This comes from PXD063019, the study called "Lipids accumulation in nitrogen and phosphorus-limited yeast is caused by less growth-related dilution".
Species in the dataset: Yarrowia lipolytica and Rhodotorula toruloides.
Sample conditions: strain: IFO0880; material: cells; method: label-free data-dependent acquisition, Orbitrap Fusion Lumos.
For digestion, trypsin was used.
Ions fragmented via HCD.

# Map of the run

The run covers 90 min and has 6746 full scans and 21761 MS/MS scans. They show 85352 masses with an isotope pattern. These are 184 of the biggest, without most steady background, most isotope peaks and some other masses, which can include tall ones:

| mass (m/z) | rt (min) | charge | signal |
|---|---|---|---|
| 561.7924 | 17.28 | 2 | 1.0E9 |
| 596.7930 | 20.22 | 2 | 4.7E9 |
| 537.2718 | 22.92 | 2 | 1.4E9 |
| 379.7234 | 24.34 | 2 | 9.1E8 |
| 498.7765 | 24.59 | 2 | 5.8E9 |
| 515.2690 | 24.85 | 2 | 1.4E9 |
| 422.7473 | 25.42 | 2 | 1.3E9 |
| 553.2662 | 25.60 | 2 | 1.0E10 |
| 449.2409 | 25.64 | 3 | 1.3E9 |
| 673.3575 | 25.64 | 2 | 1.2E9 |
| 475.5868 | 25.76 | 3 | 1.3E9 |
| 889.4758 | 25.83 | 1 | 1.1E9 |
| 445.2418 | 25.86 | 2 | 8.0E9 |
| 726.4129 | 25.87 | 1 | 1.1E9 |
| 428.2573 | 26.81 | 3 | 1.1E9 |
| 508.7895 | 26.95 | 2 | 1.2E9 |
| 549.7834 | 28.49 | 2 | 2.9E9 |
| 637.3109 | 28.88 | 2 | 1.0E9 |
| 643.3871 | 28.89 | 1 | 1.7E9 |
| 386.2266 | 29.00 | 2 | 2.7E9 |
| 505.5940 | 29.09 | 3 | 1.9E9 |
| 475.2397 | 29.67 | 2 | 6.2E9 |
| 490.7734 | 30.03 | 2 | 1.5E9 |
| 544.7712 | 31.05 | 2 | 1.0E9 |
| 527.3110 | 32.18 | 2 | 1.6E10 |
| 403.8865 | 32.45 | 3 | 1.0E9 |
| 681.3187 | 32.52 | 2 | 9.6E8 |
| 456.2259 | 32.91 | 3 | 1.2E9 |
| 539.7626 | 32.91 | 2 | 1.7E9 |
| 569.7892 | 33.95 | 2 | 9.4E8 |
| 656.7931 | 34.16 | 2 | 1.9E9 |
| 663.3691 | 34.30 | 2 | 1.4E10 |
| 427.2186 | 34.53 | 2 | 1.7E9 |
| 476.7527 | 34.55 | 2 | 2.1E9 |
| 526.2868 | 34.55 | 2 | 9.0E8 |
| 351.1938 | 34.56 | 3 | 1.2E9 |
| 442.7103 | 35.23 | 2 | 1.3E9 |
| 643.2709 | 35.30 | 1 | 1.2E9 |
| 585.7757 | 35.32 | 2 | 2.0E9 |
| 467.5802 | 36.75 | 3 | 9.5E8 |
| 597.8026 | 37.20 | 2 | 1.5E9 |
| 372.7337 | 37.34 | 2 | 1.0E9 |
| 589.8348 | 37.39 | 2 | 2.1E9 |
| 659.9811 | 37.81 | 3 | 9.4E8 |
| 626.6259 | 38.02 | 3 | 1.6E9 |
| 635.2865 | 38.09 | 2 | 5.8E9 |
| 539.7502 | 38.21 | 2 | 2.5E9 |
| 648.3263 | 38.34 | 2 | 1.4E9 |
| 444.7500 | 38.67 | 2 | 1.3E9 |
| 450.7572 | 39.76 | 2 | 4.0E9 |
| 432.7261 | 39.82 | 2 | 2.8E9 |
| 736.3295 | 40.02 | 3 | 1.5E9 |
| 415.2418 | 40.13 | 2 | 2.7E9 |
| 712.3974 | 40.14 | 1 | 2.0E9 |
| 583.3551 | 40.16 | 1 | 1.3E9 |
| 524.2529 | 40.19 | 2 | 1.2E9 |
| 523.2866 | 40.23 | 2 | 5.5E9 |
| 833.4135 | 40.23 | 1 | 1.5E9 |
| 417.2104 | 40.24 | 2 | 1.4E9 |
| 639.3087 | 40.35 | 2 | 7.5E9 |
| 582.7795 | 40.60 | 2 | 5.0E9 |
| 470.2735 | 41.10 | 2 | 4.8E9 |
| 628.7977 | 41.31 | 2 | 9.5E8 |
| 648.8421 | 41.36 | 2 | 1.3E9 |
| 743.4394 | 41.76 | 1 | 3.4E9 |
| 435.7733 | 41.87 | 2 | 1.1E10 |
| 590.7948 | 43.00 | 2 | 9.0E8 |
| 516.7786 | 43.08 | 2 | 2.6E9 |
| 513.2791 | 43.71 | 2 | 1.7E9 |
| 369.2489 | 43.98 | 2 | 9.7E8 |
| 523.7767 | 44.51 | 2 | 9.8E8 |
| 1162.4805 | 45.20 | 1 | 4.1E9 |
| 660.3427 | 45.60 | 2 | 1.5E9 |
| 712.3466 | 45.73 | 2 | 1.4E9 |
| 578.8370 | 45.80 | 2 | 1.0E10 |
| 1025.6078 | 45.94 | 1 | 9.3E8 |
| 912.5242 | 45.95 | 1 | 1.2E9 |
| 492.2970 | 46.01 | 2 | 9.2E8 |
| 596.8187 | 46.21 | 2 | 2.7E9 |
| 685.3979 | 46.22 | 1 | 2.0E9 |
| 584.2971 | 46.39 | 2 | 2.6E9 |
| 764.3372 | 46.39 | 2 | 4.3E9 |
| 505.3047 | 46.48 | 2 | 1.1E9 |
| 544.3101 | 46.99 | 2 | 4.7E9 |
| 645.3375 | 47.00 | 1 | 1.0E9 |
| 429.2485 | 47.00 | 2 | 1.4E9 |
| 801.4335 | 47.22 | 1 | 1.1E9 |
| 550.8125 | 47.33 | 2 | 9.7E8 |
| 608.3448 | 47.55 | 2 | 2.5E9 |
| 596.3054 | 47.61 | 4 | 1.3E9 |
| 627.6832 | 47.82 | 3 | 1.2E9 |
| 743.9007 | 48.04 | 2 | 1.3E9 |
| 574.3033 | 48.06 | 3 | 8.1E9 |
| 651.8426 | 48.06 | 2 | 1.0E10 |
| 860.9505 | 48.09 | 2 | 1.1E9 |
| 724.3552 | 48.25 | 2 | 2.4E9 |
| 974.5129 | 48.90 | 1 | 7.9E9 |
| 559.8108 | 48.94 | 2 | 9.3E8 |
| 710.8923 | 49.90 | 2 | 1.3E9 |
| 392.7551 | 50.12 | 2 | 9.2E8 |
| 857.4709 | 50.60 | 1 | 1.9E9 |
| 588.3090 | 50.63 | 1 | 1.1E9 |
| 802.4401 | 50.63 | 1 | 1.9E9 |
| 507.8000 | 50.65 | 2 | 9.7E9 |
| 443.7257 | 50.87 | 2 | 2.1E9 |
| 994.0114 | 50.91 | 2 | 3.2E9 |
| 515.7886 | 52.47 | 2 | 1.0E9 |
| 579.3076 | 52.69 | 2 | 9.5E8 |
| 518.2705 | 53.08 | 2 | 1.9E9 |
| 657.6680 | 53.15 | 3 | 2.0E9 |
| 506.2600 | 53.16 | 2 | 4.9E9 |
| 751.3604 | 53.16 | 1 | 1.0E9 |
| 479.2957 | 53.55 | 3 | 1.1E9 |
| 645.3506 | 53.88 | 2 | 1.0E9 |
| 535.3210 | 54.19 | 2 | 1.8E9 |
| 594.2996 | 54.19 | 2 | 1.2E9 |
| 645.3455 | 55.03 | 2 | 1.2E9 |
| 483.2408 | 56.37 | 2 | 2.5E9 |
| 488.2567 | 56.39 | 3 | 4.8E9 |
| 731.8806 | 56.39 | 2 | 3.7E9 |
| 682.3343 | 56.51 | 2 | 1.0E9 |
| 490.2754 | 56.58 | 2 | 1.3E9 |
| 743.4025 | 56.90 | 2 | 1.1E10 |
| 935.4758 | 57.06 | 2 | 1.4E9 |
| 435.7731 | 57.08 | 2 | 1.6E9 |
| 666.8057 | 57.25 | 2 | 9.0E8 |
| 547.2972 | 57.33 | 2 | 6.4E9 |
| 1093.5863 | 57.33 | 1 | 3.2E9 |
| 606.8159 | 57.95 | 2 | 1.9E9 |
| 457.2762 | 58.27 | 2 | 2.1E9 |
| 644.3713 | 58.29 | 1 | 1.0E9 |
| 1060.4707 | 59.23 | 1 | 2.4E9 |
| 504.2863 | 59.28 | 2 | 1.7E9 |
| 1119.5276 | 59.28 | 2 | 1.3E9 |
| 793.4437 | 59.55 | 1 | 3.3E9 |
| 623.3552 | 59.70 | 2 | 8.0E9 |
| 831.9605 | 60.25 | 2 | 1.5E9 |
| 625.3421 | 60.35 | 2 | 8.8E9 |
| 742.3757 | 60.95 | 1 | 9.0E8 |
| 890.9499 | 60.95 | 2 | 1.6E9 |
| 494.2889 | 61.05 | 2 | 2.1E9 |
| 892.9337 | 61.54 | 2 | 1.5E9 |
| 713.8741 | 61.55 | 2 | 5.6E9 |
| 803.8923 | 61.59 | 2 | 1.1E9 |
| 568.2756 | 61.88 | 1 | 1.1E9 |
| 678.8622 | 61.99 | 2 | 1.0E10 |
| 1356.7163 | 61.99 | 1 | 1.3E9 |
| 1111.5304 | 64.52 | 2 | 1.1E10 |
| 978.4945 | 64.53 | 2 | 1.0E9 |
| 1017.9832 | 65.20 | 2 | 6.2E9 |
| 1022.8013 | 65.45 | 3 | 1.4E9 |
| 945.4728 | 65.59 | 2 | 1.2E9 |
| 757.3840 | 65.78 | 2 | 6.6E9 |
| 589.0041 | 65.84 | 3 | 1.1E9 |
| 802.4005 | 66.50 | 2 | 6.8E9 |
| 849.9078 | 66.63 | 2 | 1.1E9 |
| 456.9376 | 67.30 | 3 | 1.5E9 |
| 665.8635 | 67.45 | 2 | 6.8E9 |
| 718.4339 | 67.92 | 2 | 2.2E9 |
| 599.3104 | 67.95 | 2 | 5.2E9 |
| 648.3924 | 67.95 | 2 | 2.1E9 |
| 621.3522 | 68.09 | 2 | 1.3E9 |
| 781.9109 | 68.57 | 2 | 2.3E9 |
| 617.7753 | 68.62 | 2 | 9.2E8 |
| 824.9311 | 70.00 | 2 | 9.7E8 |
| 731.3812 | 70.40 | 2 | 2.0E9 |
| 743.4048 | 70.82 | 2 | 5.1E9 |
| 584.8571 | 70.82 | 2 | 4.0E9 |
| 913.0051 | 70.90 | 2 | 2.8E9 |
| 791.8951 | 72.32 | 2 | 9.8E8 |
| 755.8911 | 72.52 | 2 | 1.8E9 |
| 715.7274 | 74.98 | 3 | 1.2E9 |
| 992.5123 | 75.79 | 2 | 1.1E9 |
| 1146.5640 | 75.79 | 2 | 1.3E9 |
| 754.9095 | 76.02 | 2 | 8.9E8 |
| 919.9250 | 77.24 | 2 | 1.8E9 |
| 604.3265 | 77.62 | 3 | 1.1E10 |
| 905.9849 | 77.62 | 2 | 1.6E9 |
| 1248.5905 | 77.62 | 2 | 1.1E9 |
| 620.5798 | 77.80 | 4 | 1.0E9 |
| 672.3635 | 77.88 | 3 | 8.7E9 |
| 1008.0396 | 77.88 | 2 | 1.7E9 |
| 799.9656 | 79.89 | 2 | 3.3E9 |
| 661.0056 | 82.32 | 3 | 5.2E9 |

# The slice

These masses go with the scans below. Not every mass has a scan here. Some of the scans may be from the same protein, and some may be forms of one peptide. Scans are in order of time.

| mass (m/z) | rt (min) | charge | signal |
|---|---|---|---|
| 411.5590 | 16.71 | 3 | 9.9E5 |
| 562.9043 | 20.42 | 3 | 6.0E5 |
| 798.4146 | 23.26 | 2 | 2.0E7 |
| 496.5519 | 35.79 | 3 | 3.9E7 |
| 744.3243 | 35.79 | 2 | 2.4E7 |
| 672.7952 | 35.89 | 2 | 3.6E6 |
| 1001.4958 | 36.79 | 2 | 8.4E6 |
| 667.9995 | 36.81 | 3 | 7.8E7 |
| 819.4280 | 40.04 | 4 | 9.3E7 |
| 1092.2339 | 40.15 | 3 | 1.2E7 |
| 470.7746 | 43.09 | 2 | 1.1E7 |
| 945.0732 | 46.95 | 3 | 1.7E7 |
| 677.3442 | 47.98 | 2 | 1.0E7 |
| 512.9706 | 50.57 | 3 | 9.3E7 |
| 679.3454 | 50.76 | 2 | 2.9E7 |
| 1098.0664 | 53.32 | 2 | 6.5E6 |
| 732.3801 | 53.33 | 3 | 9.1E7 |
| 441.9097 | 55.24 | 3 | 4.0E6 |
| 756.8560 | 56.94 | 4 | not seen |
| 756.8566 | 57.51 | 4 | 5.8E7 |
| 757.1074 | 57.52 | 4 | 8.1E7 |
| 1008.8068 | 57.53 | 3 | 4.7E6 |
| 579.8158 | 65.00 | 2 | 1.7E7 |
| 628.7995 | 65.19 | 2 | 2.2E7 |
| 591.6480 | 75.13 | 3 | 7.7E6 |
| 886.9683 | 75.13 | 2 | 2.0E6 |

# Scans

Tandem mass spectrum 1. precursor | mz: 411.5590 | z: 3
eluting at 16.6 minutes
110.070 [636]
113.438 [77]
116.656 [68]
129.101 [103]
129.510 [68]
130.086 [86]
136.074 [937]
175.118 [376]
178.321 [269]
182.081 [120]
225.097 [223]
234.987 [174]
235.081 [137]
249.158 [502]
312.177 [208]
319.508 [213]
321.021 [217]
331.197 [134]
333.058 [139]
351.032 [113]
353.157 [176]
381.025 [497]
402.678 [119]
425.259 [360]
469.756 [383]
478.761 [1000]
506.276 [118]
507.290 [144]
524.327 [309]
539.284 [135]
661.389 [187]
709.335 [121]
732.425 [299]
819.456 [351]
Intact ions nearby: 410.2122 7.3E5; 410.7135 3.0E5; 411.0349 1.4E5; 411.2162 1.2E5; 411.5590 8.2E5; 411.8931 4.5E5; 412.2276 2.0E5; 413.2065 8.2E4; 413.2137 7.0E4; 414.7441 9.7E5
Leading candidate: YIHSAHVLHR (very strong, 99%)
Peak identities: imm. H (110.070); imm. Y (136.074); y1 (175.118); internal HS (225.097); a2 (249.158); y2 (312.177); y8 3+ (319.508); y5 2+ (331.197); y3 (425.259); y8-H2O 2+ (469.756); y8 2+ (478.761); y4 (524.327); y5 (661.389); b6 (709.335); y6 (732.425); y7 (819.456)

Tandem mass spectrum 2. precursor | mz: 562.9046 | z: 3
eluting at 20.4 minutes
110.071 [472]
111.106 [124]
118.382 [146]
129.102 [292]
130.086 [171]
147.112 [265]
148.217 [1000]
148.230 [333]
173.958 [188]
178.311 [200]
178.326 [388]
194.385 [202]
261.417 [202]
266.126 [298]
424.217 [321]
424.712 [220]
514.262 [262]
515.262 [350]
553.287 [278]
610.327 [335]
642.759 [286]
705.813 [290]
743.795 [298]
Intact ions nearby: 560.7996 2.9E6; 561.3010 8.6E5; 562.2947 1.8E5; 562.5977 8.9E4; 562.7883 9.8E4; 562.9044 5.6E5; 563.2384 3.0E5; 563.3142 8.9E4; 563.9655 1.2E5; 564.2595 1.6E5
Leading candidate: unidentified

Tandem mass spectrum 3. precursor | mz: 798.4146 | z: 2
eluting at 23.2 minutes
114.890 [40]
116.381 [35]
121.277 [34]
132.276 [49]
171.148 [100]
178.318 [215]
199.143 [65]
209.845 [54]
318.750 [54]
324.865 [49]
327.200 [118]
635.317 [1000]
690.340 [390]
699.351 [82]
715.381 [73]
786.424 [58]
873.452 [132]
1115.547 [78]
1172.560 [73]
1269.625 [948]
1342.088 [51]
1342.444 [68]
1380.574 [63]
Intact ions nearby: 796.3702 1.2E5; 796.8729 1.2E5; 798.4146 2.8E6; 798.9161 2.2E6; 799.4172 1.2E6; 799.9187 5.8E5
Leading candidate: VVQPGGGGASAGQAQGVR (strong, 90%)
Peak identities: a2 (171.148); b2 (199.143); b3 (327.200); y15 2+ (635.317); y16-H2O 2+ (690.340); y16 2+ (699.351); y7 (715.381); y8 (786.424); y9 (873.452); y13 (1115.547); y14 (1172.560); y15 (1269.625)

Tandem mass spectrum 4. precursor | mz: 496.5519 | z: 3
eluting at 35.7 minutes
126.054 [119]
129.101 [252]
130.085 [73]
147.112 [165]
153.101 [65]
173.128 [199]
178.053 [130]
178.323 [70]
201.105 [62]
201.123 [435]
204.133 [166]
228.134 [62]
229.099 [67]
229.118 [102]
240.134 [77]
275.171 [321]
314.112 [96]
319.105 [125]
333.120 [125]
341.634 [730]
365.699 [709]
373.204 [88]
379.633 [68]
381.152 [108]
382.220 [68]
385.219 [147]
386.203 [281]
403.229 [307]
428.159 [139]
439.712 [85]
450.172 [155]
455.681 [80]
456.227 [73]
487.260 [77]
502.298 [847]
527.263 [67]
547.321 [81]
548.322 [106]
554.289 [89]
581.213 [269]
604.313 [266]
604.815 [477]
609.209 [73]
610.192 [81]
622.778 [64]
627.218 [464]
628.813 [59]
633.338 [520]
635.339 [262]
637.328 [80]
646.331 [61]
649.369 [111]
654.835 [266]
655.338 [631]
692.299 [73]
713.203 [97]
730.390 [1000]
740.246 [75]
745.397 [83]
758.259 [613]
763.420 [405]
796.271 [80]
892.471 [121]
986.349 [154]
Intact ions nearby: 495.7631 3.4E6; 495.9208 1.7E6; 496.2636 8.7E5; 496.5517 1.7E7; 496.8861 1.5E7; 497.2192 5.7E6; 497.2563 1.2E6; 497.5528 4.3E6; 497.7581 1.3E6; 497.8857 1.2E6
Leading candidate: NEHC[Nethylmaleimide]M[Oxidation]PMVQAGK selected as M+2 (strong, 90%)
Peak identities: y1-H2O (129.101); y1-NH3 (130.085); y1 (147.112); y2 (204.133); y3 (275.171); y7 2+ (365.699); b3 (381.152); y4-H2O (385.219); y4-NH3 (386.203); y4 (403.229); internal PMVQ (456.227); y5 (502.298); internal PMVQA (527.263); a4 (581.213); b4 (609.209); y6 (633.338); y7 (730.390)

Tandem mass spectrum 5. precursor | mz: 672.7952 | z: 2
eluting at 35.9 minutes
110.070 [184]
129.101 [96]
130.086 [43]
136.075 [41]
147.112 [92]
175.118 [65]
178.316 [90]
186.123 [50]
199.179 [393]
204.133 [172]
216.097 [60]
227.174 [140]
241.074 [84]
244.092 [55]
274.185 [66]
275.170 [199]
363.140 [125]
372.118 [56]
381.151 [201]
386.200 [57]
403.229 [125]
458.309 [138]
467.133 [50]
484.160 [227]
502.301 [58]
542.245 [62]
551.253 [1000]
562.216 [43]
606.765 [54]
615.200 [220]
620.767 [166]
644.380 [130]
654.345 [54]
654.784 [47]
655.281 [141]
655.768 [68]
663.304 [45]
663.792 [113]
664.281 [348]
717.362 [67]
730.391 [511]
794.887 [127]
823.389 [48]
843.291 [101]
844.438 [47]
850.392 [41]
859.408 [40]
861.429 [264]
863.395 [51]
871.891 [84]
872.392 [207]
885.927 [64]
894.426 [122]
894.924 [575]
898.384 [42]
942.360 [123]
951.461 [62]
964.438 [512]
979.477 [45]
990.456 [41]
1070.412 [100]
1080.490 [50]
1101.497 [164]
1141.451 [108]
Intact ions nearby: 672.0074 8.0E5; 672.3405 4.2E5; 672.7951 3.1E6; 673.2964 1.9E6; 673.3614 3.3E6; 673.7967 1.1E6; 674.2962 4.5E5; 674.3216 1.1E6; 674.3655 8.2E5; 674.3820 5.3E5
Leading candidate: NEHCMPMVQAGK (very strong, 99%)
Peak identities: imm. H (110.070); y1-H2O (129.101); y1-NH3 (130.086); y1 (147.112); y2-H2O (186.123); y2 (204.133); a2 (216.097); internal HC (241.074); b2 (244.092); y3 (275.170); b3-H2O (363.140); internal HCM (372.118); b3 (381.151); y4-NH3 (386.200); y4 (403.229); b4-NH3 (467.133); b4 (484.160); y5 (502.301); y10 2+ (551.253); y11-H2O 2+ (606.765); b5 (615.200); p-H2O 2+ (663.792); p-NH3 2+ (664.281); y7 (730.391); b7 (843.291); y8 (861.429); b8 (942.360); y9 (964.438); b9 (1070.412); y10 (1101.497); b10 (1141.451)

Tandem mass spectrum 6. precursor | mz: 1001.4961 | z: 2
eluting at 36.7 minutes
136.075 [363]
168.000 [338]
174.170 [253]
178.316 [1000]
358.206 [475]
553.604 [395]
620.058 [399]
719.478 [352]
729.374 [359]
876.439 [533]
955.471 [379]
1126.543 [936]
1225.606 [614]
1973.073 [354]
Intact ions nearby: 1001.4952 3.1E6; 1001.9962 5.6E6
Leading candidate: AAYLETQVGNPEGADKPNK (weak, 60%)
Peak identities: imm. Y (136.075); y3 (358.206); b8 (876.439); y9 (955.471); y11 (1126.543); y12 (1225.606)

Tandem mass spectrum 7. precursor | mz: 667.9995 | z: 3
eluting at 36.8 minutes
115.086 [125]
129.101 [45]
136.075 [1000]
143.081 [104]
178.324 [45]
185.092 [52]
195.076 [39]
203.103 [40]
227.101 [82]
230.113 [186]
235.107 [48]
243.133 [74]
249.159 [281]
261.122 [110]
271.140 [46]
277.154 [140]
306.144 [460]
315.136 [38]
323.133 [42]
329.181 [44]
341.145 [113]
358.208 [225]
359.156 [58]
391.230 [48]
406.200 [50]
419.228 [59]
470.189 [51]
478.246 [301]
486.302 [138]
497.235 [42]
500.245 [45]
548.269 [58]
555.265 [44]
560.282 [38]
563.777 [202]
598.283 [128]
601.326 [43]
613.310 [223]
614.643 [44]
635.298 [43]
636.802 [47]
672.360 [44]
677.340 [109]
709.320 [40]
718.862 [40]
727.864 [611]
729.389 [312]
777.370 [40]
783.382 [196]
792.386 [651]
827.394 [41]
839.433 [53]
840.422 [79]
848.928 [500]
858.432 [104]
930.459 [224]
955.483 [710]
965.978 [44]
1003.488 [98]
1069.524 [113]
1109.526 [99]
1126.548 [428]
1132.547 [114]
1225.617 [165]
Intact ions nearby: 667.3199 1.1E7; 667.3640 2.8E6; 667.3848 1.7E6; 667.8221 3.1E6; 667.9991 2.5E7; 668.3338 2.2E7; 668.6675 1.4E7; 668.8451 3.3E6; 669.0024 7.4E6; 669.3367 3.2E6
Leading candidate: AAYLETQVGNPEGADKPNK (very strong, 99%)
Peak identities: a2 (115.086); y1-H2O (129.101); imm. Y (136.075); b2 (143.081); internal PE (227.101); internal TQ (230.113); internal AY (235.107); internal LE (243.133); internal YL-CO (249.159); internal VGN (271.140); internal YL (277.154); b3 (306.144); internal NPE-H2O (323.133); internal TQV (329.181); internal NPE (341.145); y3 (358.208); internal ETQ (359.156); a4 (391.230); b4 (419.228); internal PEGAD (470.189); y9 2+ (478.246); y4 (486.302); b5 (548.269); y11-NH3 2+ (555.265); y11 2+ (563.777); internal PEGADK (598.283); y5 (601.326); y12 2+ (613.310); y6 (672.360); y13 2+ (677.340); y14-H2O 2+ (718.862); y14 2+ (727.864); y7 (729.389); b7 (777.370); y15-H2O 2+ (783.382); y15 2+ (792.386); y8-H2O (840.422); y16 2+ (848.928); y8 (858.432); y17 2+ (930.459); y9 (955.483); y18 2+ (965.978); y10 (1069.524); y11-NH3 (1109.526); y11 (1126.548); y12 (1225.617)

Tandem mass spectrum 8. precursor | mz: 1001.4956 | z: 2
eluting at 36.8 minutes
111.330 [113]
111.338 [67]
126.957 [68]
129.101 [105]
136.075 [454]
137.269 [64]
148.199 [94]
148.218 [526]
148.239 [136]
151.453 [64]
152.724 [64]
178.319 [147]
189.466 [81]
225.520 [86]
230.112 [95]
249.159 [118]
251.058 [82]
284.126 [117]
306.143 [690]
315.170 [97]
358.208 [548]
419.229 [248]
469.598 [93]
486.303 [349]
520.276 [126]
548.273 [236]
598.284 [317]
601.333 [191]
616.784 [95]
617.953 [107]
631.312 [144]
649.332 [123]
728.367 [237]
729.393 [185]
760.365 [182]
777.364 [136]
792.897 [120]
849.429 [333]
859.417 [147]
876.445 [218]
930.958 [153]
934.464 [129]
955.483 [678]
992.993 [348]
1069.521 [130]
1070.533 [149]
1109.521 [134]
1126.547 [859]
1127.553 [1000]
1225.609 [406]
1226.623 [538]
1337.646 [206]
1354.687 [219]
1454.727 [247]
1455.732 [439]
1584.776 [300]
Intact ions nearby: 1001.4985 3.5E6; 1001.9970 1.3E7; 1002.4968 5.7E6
The same neutral mass as scan 7, at another charge and at about the same time. The peaks in common include that scan's y3, y4, y5, y7, y9, y10, y11 and y12.
Leading candidate: AAYLETQVGNPEGADKPNK (very strong, 99%)
Peak identities: y1-H2O (129.101); imm. Y (136.075); internal TQ (230.112); internal PEG (284.126); b3 (306.143); y3 (358.208); b4 (419.229); y4 (486.303); a5 (520.276); b5 (548.273); internal PEGADK (598.284); y5 (601.333); b6-H2O (631.312); b6 (649.332); y7 (729.393); b7-NH3 (760.365); b7 (777.364); b8-NH3 (859.417); b8 (876.445); y9 (955.483); p-NH3 2+ (992.993); y10 (1069.521); y10 isotope (1070.533); y11-NH3 (1109.521); y11 (1126.547); b11-NH3 (1127.553); y12 (1225.609); y12 isotope (1226.623); y14 (1454.727)

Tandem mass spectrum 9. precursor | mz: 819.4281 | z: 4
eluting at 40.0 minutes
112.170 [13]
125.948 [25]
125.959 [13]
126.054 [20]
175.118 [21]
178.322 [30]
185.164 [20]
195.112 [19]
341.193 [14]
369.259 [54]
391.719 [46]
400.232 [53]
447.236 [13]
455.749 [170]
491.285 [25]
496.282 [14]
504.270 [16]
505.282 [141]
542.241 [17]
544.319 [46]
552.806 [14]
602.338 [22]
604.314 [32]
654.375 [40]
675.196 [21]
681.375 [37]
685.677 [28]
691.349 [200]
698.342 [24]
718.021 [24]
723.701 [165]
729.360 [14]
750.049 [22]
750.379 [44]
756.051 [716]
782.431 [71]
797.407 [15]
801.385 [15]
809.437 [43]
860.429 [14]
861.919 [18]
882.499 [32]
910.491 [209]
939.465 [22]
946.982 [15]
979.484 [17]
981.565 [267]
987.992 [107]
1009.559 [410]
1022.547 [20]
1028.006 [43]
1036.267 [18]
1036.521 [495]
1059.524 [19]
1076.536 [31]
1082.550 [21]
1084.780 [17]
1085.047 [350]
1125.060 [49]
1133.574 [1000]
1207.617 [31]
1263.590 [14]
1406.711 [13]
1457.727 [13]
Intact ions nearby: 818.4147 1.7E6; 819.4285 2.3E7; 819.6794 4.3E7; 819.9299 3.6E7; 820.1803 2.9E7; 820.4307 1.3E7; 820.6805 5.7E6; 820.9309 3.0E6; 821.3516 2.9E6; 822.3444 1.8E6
Leading candidate: LVRPGMQQVPPPPSQQQAQGQNVQHGLAQR (very strong, 99%)
Peak identities: y1 (175.118); a2 (185.164); internal PP (195.112); y6 2+ (341.193); b3 (369.259); b7 2+ (391.719); b8-NH3 2+ (447.236); b8 2+ (455.749); b9-H2O 2+ (496.282); b9 2+ (505.282); internal PGMQQ (542.241); y5 (544.319); b11 2+ (602.338); y11 2+ (604.314); b6 (654.375); y6 (681.375); y19 3+ (691.349); y20 3+ (723.701); y21 3+ (756.051); b7 (782.431); y7 (809.437); a8 (882.499); b8 (910.491); y17 2+ (939.465); y18-NH3 2+ (979.484); a9 (981.565); y18 2+ (987.992); b9 (1009.559); y9 (1022.547); y19-NH3 2+ (1028.006); y19 2+ (1036.521); y20-NH3 2+ (1076.536); y20 2+ (1085.047); y21-NH3 2+ (1125.060); y21 2+ (1133.574); y11 (1207.617); y13 (1406.711)

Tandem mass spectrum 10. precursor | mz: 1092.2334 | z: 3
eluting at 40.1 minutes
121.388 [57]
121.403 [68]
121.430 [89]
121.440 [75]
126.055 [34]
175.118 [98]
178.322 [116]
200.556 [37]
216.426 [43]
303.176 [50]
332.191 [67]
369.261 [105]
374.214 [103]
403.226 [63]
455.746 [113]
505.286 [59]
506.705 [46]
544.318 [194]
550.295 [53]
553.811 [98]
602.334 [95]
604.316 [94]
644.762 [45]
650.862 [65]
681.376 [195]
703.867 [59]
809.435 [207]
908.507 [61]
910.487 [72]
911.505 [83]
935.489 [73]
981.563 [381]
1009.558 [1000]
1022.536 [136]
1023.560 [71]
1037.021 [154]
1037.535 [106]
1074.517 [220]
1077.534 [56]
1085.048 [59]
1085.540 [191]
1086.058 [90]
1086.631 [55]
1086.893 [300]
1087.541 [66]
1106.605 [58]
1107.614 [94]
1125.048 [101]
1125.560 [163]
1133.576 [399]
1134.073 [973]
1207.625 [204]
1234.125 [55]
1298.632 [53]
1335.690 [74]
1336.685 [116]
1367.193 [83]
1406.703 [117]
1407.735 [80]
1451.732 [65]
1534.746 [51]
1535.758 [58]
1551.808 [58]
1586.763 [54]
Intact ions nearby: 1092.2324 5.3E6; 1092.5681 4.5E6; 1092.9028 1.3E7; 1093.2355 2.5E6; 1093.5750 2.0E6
Same neutral mass as scan 9, at another charge and at about the same time. The peaks in common include that scan's y6, y7, y9, y11, y11 2+, y13, y20 2+ and y21 2+.
Leading candidate: LVRPGMQQVPPPPSQQQAQGQNVQHGLAQR (very strong, 99%)
Peak identities: y1 (175.118); y2 (303.176); b3 (369.261); y3 (374.214); b8 2+ (455.746); b9 2+ (505.286); y5 (544.318); b10 2+ (553.811); b11 2+ (602.334); y11 2+ (604.316); b12 2+ (650.862); y6 (681.376); y13 2+ (703.867); y7 (809.435); y8 (908.507); b8 (910.487); a9 (981.563); b9 (1009.558); y9 (1022.536); y20 2+ (1085.048); b10 (1106.605); y21-NH3 2+ (1125.048); y21-NH3 2+ isotope (1125.560); y21 2+ (1133.576); y21 2+ isotope (1134.073); y11 (1207.625); y12 (1335.690); y12 isotope (1336.685); y13 (1406.703)

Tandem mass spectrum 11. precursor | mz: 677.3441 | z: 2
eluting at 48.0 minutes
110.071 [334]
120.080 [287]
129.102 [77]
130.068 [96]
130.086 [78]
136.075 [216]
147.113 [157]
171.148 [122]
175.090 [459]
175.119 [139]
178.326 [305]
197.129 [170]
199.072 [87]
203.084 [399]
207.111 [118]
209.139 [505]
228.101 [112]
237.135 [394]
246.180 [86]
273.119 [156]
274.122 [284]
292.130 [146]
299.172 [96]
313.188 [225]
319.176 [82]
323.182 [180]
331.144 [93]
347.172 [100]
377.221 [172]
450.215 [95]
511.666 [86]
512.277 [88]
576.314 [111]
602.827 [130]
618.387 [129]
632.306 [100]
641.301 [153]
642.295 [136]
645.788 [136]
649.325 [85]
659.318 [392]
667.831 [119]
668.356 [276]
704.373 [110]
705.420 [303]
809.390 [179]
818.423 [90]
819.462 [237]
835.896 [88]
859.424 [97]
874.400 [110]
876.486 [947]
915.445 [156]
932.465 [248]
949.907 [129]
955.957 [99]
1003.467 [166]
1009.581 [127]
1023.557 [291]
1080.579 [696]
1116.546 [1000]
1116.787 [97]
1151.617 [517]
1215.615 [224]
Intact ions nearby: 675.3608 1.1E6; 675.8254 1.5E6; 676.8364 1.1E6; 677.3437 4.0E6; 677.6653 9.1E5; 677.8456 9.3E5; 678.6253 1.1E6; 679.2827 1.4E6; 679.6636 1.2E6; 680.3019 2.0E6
Leading candidate: MAAGFGNSSATLVK (very strong, 99%)
Peak identities: imm. F (120.080); y1-H2O (129.102); y1-NH3 (130.086); y1 (147.113); a2 (175.090); b2 (203.084); y2 (246.180); b3 (274.122); b4 (331.144); internal AAGF (347.172); y10 2+ (512.277); y12 2+ (576.314); y13-H2O 2+ (602.827); y6 (618.387); p-H2O 2+ (668.356); y7 (705.420); y8 (819.462); y9 (876.486); y10 (1023.557); y11 (1080.579); y12 (1151.617)

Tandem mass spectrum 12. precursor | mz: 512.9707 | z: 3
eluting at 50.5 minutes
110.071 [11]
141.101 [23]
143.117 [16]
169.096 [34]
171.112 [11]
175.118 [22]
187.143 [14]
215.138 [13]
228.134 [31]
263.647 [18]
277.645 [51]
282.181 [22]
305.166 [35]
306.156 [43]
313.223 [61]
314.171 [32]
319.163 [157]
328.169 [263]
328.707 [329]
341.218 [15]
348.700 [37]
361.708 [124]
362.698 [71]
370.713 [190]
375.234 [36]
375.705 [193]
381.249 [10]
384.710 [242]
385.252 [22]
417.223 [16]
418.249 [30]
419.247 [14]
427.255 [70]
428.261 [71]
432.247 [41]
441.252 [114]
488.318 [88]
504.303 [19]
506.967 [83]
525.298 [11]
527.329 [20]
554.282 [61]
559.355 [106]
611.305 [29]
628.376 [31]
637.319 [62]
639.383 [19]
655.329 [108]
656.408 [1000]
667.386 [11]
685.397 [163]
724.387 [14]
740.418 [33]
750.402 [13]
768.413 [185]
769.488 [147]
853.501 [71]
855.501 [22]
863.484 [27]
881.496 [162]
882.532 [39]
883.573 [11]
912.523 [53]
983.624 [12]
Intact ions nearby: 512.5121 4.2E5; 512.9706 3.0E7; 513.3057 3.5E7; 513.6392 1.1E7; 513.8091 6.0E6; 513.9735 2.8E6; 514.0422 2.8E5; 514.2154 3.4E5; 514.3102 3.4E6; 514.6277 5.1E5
Leading candidate: RPYHTIIPALVTR (very strong, 99%)
Peak identities: imm. H (110.071); internal PA-CO (141.101); internal PA (169.096); y1 (175.118); internal TI-CO (187.143); internal TI (215.138); b4 2+ (277.645); internal IPA (282.181); b5-H2O 2+ (319.163); b5 2+ (328.169); y6 2+ (328.707); y3 (375.234); b6-H2O 2+ (375.705); internal PALV (381.249); b6 2+ (384.710); y7 2+ (385.252); b3 (417.223); b7-H2O 2+ (432.247); b7 2+ (441.252); y4 (488.318); p-H2O 3+ (506.967); b9 2+ (525.298); b4 (554.282); y5 (559.355); b5-H2O (637.319); y6-NH3 (639.383); b5 (655.329); y6 (656.408); a6 (740.418); b6-H2O (750.402); b6 (768.413); y7 (769.488); a7 (853.501); b7-H2O (863.484); b7 (881.496); y9 (983.624)

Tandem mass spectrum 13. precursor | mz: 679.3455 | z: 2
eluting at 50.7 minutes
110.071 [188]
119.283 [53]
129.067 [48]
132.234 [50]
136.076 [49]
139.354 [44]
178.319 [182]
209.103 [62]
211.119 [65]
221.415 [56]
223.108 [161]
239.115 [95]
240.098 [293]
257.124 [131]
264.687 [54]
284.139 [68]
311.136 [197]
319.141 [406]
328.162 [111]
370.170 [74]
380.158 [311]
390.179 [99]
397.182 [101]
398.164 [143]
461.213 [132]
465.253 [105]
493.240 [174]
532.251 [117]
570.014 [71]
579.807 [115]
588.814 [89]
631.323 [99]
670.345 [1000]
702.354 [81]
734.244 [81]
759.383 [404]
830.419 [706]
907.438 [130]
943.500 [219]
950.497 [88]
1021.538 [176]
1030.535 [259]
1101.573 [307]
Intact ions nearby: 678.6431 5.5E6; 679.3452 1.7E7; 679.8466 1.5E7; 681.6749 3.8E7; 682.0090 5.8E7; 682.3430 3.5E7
Leading candidate: QQASIAGAVAAAHY (very strong, 99%)
Peak identities: imm. H (110.071); internal AG (129.067); imm. Y (136.076); internal AH (209.103); b2-H2O (239.115); b2-NH3 (240.098); b2 (257.124); b3-NH3 (311.136); y2 (319.141); b3 (328.162); y3 (390.179); b4-H2O (397.182); b4-NH3 (398.164); y4 (461.213); y5 (532.251); b13-H2O 2+ (579.807); b13 2+ (588.814); y6 (631.323); p-H2O 2+ (670.345); y7 (702.354); y8 (759.383); y9 (830.419); y10 (943.500); b11-H2O (950.497); b12-H2O (1021.538); y11 (1030.535); y12 (1101.573)

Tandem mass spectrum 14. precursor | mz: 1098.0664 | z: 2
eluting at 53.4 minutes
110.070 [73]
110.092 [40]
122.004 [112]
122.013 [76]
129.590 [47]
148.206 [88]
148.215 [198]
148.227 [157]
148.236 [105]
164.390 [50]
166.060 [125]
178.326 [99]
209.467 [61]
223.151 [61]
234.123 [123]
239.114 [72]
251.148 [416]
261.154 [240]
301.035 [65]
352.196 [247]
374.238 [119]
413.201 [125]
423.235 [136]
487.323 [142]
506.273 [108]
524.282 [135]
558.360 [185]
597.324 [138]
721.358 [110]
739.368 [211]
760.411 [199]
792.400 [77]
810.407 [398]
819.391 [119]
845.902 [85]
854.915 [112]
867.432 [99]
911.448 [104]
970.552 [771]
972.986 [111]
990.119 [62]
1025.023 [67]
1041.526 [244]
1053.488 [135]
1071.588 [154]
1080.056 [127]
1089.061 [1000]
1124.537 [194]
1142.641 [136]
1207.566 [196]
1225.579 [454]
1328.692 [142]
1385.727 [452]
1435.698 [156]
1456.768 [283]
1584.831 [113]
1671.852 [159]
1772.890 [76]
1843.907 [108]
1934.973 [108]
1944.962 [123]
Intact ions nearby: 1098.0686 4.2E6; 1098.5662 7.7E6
Leading candidate: IHTATSQAGGEATPISDALLNK (very strong, 99%)
Peak identities: imm. H (110.070); a2 (223.151); internal HT (239.114); b2 (251.148); y2 (261.154); b3 (352.196); y3 (374.238); internal PISD (413.201); b4 (423.235); y4 (487.323); b5-H2O (506.273); b5 (524.282); y5 (558.360); internal PISDAL (597.324); b7-H2O (721.358); b7 (739.368); y7 (760.411); b8-H2O (792.400); b8 (810.407); b17 2+ (819.391); b18-H2O 2+ (845.902); b18 2+ (854.915); b9 (867.432); b19 2+ (911.448); y9 (970.552); y20 2+ (972.986); b21 2+ (1025.023); y21 2+ (1041.526); b11 (1053.488); y10 (1071.588); p-H2O 2+ (1089.061); b12 (1124.537); y11 (1142.641); b13-H2O (1207.566); b13 (1225.579); y13 (1328.692); y14 (1385.727); b15 (1435.698); y15 (1456.768); y16 (1584.831); y17 (1671.852); y18 (1772.890); y19 (1843.907); b20 (1934.973); y20 (1944.962)

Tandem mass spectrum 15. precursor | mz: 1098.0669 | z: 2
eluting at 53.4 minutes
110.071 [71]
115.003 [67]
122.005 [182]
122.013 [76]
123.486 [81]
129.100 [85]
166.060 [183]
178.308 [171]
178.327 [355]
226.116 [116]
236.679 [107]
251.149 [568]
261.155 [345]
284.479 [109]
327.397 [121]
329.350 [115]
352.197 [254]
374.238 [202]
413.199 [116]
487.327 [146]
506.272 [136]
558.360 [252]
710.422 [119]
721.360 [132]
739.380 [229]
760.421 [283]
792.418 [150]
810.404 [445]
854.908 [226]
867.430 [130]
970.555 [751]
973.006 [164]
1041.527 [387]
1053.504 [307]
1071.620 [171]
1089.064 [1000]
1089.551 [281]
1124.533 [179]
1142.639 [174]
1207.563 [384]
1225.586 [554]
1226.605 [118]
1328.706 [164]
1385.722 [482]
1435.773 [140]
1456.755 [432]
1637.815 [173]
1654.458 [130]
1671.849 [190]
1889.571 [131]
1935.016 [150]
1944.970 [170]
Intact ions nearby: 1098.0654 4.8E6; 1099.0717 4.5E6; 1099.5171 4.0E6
Same precursor as scan 14 and at about the same time. The peaks in common include that scan's y11, y13, y14, y15, y17, y20, y20 2+ and y21 2+.
Leading candidate: IHTATSQAGGEATPISDALLNK (very strong, 99%)
Peak identities: imm. H (110.071); b2 (251.149); y2 (261.155); b3 (352.197); y3 (374.238); y4 (487.327); b5-H2O (506.272); y5 (558.360); b7-H2O (721.360); b7 (739.380); y7 (760.421); b8 (810.404); b18 2+ (854.908); b9 (867.430); y9 (970.555); y20 2+ (973.006); y21 2+ (1041.527); b11 (1053.504); p-H2O 2+ (1089.064); p-NH3 2+ (1089.551); b12 (1124.533); y11 (1142.639); b13-H2O (1207.563); b13 (1225.586); y13 (1328.706); y14 (1385.722); y15 (1456.755); y17 (1671.849); y20 (1944.970)

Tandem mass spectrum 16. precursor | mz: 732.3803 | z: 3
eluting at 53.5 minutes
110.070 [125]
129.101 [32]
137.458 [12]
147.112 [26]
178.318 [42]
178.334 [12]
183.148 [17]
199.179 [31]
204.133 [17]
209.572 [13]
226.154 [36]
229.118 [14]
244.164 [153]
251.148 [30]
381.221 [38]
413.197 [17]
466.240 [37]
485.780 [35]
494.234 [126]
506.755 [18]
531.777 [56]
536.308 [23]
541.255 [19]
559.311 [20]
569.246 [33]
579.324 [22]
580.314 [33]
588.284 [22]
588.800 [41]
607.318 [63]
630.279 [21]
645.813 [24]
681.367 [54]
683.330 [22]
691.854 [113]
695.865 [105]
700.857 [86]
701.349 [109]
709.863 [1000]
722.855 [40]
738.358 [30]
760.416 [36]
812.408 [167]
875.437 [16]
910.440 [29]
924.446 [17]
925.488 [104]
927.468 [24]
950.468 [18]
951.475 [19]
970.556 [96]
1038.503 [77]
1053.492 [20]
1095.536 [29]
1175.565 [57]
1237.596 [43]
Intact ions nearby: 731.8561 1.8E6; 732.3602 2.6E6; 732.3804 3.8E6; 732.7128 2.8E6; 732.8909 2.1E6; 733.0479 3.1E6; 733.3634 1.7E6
Same neutral mass as scan 15, in a different charge state and at about the same time. The peaks in common include scan 15's b2, b11, y7 and y9.
Leading candidate: IHTATSQAGGEATPISDALLNK (strong, 90%)
Peak identities: imm. H (110.070); y1-H2O (129.101); y1 (147.112); y4 2+ (244.164); b2 (251.148); y9 2+ (485.780); y10 2+ (536.308); y7 (760.416); b10 (924.446); y9 (970.556); b11 (1053.492)

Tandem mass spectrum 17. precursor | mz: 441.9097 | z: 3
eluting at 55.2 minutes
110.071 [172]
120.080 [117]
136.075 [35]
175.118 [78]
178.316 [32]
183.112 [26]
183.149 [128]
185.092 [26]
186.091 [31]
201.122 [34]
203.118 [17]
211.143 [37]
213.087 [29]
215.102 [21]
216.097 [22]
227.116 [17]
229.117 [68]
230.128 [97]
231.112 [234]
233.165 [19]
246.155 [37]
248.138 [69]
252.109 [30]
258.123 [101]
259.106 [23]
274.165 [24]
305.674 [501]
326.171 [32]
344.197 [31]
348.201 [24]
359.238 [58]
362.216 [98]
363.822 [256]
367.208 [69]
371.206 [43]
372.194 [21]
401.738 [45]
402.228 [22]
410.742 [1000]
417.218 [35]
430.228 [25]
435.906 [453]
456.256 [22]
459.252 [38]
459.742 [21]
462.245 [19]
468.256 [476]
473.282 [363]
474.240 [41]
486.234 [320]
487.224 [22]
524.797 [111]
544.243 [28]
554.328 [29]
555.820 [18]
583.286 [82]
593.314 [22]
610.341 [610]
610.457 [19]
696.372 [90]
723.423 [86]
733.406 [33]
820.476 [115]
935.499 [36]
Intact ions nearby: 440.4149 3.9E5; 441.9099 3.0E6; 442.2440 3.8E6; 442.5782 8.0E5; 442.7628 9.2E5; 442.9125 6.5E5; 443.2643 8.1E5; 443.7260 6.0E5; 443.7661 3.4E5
Leading candidate: QFIDPIHNIAR (very strong, 99%)
Peak identities: imm. H (110.071); imm. F (120.080); y1 (175.118); internal PI-CO (183.149); internal DP-CO (185.092); internal ID-CO (201.122); internal PI (211.143); internal DP (213.087); internal ID (229.117); y2 (246.155); a2 (248.138); internal HN (252.109); b2-H2O (258.123); b2-NH3 (259.106); y5 2+ (305.674); internal IDP (326.171); internal PIH (348.201); y3 (359.238); y6 2+ (362.216); b3-H2O (371.206); b3-NH3 (372.194); y7-NH3 2+ (402.228); y7 2+ (410.742); b7-H2O 2+ (417.218); p-H2O 3+ (435.906); y4-NH3 (456.256); y8-H2O 2+ (459.252); y8-NH3 2+ (459.742); internal PIHN (462.245); y8 2+ (468.256); y4 (473.282); b8-H2O 2+ (474.240); b4-H2O (486.234); y9 2+ (524.797); b5-H2O (583.286); y5-NH3 (593.314); y5 (610.341); b6-H2O (696.372); y6 (723.423); y7 (820.476); y8 (935.499)

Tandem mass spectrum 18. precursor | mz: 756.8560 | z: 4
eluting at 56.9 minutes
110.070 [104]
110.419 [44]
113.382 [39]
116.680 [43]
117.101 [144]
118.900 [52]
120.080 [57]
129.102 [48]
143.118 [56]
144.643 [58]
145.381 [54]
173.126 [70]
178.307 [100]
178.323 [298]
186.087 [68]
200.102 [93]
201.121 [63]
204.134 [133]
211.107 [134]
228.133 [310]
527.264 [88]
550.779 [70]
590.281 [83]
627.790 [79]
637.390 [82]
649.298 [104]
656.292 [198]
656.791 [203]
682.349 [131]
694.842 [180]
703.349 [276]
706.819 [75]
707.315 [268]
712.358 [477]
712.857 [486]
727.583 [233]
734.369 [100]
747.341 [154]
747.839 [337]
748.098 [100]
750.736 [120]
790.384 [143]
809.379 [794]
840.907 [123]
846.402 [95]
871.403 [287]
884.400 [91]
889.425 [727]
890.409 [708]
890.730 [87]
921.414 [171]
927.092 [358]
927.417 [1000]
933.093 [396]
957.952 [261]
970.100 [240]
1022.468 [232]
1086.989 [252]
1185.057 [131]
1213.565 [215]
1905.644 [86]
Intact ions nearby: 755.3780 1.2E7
Leading candidate: VQQGGEGPVEEHPGMELDRELEYGVGGR (strong, 90%)
Peak identities: imm. H (110.070); internal QG (186.087); b2-NH3 (211.107); b2 (228.133); b7 (656.292); y12 2+ (682.349); y22 3+ (809.379); y15 2+ (840.907); y24 3+ (871.403); y16 2+ (889.425); y25 3+ (890.409); y26 3+ (933.093); y17 2+ (957.952); y18 2+ (1022.468); y19 2+ (1086.989); y21 2+ (1185.057); y22 2+ (1213.565)

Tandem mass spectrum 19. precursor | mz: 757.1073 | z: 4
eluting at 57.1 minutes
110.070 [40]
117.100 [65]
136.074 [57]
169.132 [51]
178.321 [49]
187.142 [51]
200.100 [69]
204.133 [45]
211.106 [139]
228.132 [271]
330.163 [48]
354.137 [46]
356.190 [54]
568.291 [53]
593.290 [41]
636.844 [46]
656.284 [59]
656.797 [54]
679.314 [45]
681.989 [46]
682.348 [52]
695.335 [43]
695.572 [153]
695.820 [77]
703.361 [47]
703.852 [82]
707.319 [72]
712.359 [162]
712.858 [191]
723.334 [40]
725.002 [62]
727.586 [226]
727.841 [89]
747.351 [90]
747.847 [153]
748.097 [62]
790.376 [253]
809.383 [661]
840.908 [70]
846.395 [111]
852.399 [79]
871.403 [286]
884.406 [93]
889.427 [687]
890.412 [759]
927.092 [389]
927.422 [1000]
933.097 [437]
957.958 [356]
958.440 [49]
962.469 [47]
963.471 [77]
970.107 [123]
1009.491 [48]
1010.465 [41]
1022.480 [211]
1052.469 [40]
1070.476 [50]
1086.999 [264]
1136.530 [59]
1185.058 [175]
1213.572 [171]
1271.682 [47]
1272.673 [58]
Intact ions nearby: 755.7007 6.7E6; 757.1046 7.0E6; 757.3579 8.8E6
Leading candidate: VQQGGEGPVEEHPGMELDRELEYGVGGR selected as M+1 (very strong, 99%)
Peak identities: imm. H (110.070); imm. Y (136.074); b2-NH3 (211.106); b2 (228.132); b3 (356.190); y10 2+ (568.291); y16 3+ (593.290); y18 3+ (681.989); y12 2+ (682.348); y19 3+ (725.002); y21 3+ (790.376); y22 3+ (809.383); y15 2+ (840.908); y23 3+ (852.399); y24 3+ (871.403); y16 2+ (889.427); y25 3+ (890.412); y26 3+ (933.097); y17 2+ (957.958); y18 2+ (1022.480); y19 2+ (1086.999); y20 2+ (1136.530); y21 2+ (1185.058); y22 2+ (1213.572)

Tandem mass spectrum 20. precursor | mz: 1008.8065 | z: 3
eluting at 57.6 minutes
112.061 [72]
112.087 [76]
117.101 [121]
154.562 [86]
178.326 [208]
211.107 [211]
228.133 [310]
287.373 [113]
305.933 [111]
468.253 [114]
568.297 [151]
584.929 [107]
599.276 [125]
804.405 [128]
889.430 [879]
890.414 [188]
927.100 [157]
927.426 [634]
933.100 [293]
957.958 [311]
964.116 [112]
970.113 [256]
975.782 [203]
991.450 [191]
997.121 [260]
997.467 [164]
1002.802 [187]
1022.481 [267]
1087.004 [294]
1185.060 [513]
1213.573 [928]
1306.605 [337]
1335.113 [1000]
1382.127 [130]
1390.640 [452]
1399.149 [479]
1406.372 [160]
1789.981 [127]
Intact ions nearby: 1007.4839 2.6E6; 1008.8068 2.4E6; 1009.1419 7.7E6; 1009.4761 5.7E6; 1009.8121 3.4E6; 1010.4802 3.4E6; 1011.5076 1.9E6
The same neutral mass as scan 18, at another charge. Shared peaks include scan 18's y16 2+, y17 2+, y18 2+, y19 2+, y21 2+, y22 2+, y25 3+ and y26 3+.
Leading candidate: VQQGGEGPVEEHPGMELDRELEYGVGGR (strong, 90%)
Peak identities: imm. R-NH3 (112.087); b2-NH3 (211.107); b2 (228.133); y10 2+ (568.297); b6 (599.276); y16 2+ (889.430); y25 3+ (890.414); y26 3+ (933.100); y17 2+ (957.958); y27 3+ (975.782); p-H2O 3+ (1002.802); y18 2+ (1022.481); y19 2+ (1087.004); y21 2+ (1185.060); y22 2+ (1213.573); y24 2+ (1306.605); y25 2+ (1335.113); y26-NH3 2+ (1390.640); y26 2+ (1399.149)

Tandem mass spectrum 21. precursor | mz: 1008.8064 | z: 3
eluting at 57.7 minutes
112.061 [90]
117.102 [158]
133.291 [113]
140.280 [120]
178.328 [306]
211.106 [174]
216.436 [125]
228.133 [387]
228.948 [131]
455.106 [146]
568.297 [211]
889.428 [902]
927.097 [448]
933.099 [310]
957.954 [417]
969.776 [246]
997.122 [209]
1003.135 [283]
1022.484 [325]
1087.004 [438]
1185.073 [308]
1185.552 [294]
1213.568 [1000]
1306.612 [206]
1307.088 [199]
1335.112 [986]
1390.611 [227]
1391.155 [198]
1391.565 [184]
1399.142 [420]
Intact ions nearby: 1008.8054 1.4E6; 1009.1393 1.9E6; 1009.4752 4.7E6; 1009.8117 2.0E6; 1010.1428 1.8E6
The same precursor as scan 20 and at about the same time. Shared peaks include that scan's y18 2+, y19 2+, y21 2+, y22 2+, y24 2+, y25 2+, y26 2+ and y26 3+.
Leading candidate: VQQGGEGPVEEHPGMELDRELEYGVGGR (strong, 90%)
Peak identities: b2-NH3 (211.106); b2 (228.133); y10 2+ (568.297); y16 2+ (889.428); y26 3+ (933.099); y17 2+ (957.954); p-NH3 3+ (1003.135); y18 2+ (1022.484); y19 2+ (1087.004); y21 2+ (1185.073); y22 2+ (1213.568); y24 2+ (1306.612); y25 2+ (1335.112); y26-NH3 2+ (1390.611); y26 2+ (1399.142)

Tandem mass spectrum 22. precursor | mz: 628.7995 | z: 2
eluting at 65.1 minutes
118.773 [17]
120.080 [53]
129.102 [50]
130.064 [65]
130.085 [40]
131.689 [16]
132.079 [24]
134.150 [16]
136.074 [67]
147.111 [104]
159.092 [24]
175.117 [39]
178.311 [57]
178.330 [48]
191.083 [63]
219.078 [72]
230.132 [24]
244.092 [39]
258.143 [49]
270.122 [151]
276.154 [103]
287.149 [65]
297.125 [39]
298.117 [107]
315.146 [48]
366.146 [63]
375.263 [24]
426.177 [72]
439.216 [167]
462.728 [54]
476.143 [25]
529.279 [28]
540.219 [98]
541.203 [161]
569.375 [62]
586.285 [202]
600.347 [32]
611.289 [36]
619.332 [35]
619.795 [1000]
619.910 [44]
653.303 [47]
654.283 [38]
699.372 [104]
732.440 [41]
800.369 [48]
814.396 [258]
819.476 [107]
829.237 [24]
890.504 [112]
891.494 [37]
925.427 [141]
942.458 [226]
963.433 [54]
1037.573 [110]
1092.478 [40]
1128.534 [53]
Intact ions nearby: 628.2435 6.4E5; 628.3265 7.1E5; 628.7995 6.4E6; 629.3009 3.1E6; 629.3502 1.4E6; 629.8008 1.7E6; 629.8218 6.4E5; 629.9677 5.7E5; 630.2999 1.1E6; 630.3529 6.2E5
Leading candidate: QWQDLFYEK (very strong, 99%)
Peak identities: imm. F (120.080); y1-H2O (129.102); y1-NH3 (130.085); imm. Y (136.074); y1 (147.111); imm. W (159.092); internal QD (244.092); y2-H2O (258.143); y2 (276.154); a2 (287.149); b2-NH3 (298.117); b2 (315.146); b3-NH3 (426.177); y3 (439.216); y7-H2O 2+ (462.728); b4-H2O (540.219); b4-NH3 (541.203); y4 (586.285); p-H2O 2+ (619.795); b5-H2O (653.303); b5-NH3 (654.283); y5 (699.372); b6-H2O (800.369); y6 (814.396); y7-NH3 (925.427); y7 (942.458); b7-H2O (963.433); b8-H2O (1092.478); y8 (1128.534)

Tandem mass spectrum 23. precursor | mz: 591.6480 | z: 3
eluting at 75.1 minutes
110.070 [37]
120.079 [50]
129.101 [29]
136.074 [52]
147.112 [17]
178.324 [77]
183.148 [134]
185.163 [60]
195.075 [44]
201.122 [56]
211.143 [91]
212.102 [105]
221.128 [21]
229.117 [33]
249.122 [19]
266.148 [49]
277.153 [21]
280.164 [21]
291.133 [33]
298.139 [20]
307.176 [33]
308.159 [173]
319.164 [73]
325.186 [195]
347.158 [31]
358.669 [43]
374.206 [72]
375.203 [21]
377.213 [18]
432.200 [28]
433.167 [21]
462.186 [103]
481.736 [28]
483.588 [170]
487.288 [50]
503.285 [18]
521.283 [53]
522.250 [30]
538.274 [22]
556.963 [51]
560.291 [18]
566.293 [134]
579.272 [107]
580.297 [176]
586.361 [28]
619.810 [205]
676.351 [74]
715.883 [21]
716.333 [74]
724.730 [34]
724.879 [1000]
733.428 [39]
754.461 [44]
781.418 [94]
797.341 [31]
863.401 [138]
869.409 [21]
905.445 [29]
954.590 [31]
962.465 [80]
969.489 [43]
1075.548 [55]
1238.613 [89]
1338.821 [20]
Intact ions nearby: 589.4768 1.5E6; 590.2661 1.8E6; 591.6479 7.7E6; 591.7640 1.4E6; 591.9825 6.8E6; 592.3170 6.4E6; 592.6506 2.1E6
Leading candidate: NPLPIYLVFHGGSGSSK (very strong, 99%)
Peak identities: imm. H (110.070); imm. F (120.079); y1-H2O (129.101); imm. Y (136.074); y1 (147.112); internal PL-CO (183.148); b2-NH3 (195.075); internal PL (211.143); b2 (212.102); internal IY (277.153); b3-H2O (307.176); b3-NH3 (308.159); b3 (325.186); y8 2+ (358.669); internal PIY (374.206); y9 2+ (432.200); y10 2+ (481.736); y14 3+ (483.588); internal LPIY (487.288); y15 3+ (521.283); y6 (522.250); y11 2+ (538.274); y7 (579.272); internal PIYLV (586.361); y12 2+ (619.810); y13 2+ (676.351); y8 (716.333); y14 2+ (724.879); internal PIYLVF (733.428); y15 2+ (781.418); y9 (863.401); y10 (962.465); y11 (1075.548); y12 (1238.613)

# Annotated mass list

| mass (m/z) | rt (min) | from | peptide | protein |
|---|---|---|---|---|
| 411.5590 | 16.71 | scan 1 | YIHSAHVLHR | Mitogen-activated protein kinase (A0A2T0A9Q7) |
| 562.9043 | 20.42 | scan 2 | not assigned | - |
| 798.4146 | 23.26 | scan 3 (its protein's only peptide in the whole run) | VVQPGGGGASAGQAQGVR | Restriction endonuclease type II-like protein (A0A0K3C8T5) (rests on one peptide) |
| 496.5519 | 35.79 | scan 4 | NEHC[Nethylmaleimide]M[Oxidation]PMVQAGK selected as M+2 | Acetolactate synthase (A0A0K3CI38) |
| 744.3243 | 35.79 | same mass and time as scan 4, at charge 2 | NEHC[Nethylmaleimide]M[Oxidation]PMVQAGK selected as M+2 | Acetolactate synthase (A0A0K3CI38) |
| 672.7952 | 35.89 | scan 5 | NEHCMPMVQAGK | Acetolactate synthase (A0A0K3CI38) |
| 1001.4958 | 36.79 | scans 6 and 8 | AAYLETQVGNPEGADKPNK | fructose-bisphosphate aldolase (A0A0K3CGG0) |
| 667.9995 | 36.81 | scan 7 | AAYLETQVGNPEGADKPNK | fructose-bisphosphate aldolase (A0A0K3CGG0) |
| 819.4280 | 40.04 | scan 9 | LVRPGMQQVPPPPSQQQAQGQNVQHGLAQR | Mitogen-activated protein kinase (A0A2T0A9Q7) |
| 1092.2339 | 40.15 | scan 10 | LVRPGMQQVPPPPSQQQAQGQNVQHGLAQR | Mitogen-activated protein kinase (A0A2T0A9Q7) |
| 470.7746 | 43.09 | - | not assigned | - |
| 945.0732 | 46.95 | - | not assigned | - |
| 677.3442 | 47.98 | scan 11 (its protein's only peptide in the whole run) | MAAGFGNSSATLVK | FGENESH: predicted gene_3.453 protein (A0A0K3CG16) (rests on one peptide) |
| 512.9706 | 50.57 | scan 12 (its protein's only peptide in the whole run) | RPYHTIIPALVTR | Lincomycin-condensing protein lmbA (A0A0K3CMQ4) (rests on one peptide) |
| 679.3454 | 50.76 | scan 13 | QQASIAGAVAAAHY | fructose-bisphosphate aldolase (A0A0K3CGG0) |
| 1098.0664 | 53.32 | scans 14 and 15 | IHTATSQAGGEATPISDALLNK | Acetolactate synthase (A0A0K3CI38) |
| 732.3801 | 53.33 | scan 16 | IHTATSQAGGEATPISDALLNK | Acetolactate synthase (A0A0K3CI38) |
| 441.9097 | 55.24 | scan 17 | QFIDPIHNIAR | Mitogen-activated protein kinase (A0A2T0A9Q7) |
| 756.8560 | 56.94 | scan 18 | VQQGGEGPVEEHPGMELDRELEYGVGGR | Mitogen-activated protein kinase (A0A2T0A9Q7) |
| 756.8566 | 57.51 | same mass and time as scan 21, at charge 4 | VQQGGEGPVEEHPGMELDRELEYGVGGR | Mitogen-activated protein kinase (A0A2T0A9Q7) |
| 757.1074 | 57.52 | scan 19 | VQQGGEGPVEEHPGMELDRELEYGVGGR selected as M+1 | Mitogen-activated protein kinase (A0A2T0A9Q7) |
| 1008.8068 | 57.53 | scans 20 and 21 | VQQGGEGPVEEHPGMELDRELEYGVGGR | Mitogen-activated protein kinase (A0A2T0A9Q7) |
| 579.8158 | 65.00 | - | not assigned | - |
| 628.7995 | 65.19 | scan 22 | QWQDLFYEK | Acetolactate synthase (A0A0K3CI38) |
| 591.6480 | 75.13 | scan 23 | NPLPIYLVFHGGSGSSK | fructose-bisphosphate aldolase (A0A0K3CGG0) |
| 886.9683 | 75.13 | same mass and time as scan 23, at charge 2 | NPLPIYLVFHGGSGSSK | fructose-bisphosphate aldolase (A0A0K3CGG0) |

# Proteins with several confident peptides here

- Scans 1, 9, 10, 17, 18, 19, 20 and 21: 4 peptides of Mitogen-activated protein kinase (AAT19DRAFT_15052, A0A2T0A9Q7). These scans cover residues 18-28, 160-169, 382-411 and 442-469 of its 469 residues.
- Scans 4, 5, 14, 15, 16 and 22: 3 peptides of Acetolactate synthase (FGENESH: predicted gene_7.528, A0A0K3CI38). These scans cover residues 286-307, 606-614 and 671-682 of its 702 residues.
- Scans 7, 8, 13 and 23: 3 peptides of fructose-bisphosphate aldolase (FGENESH: predicted gene_7.294, A0A0K3CGG0). These scans cover residues 425-438, 602-618 and 654-672 of its 705 residues. Scan 6 may belong here too.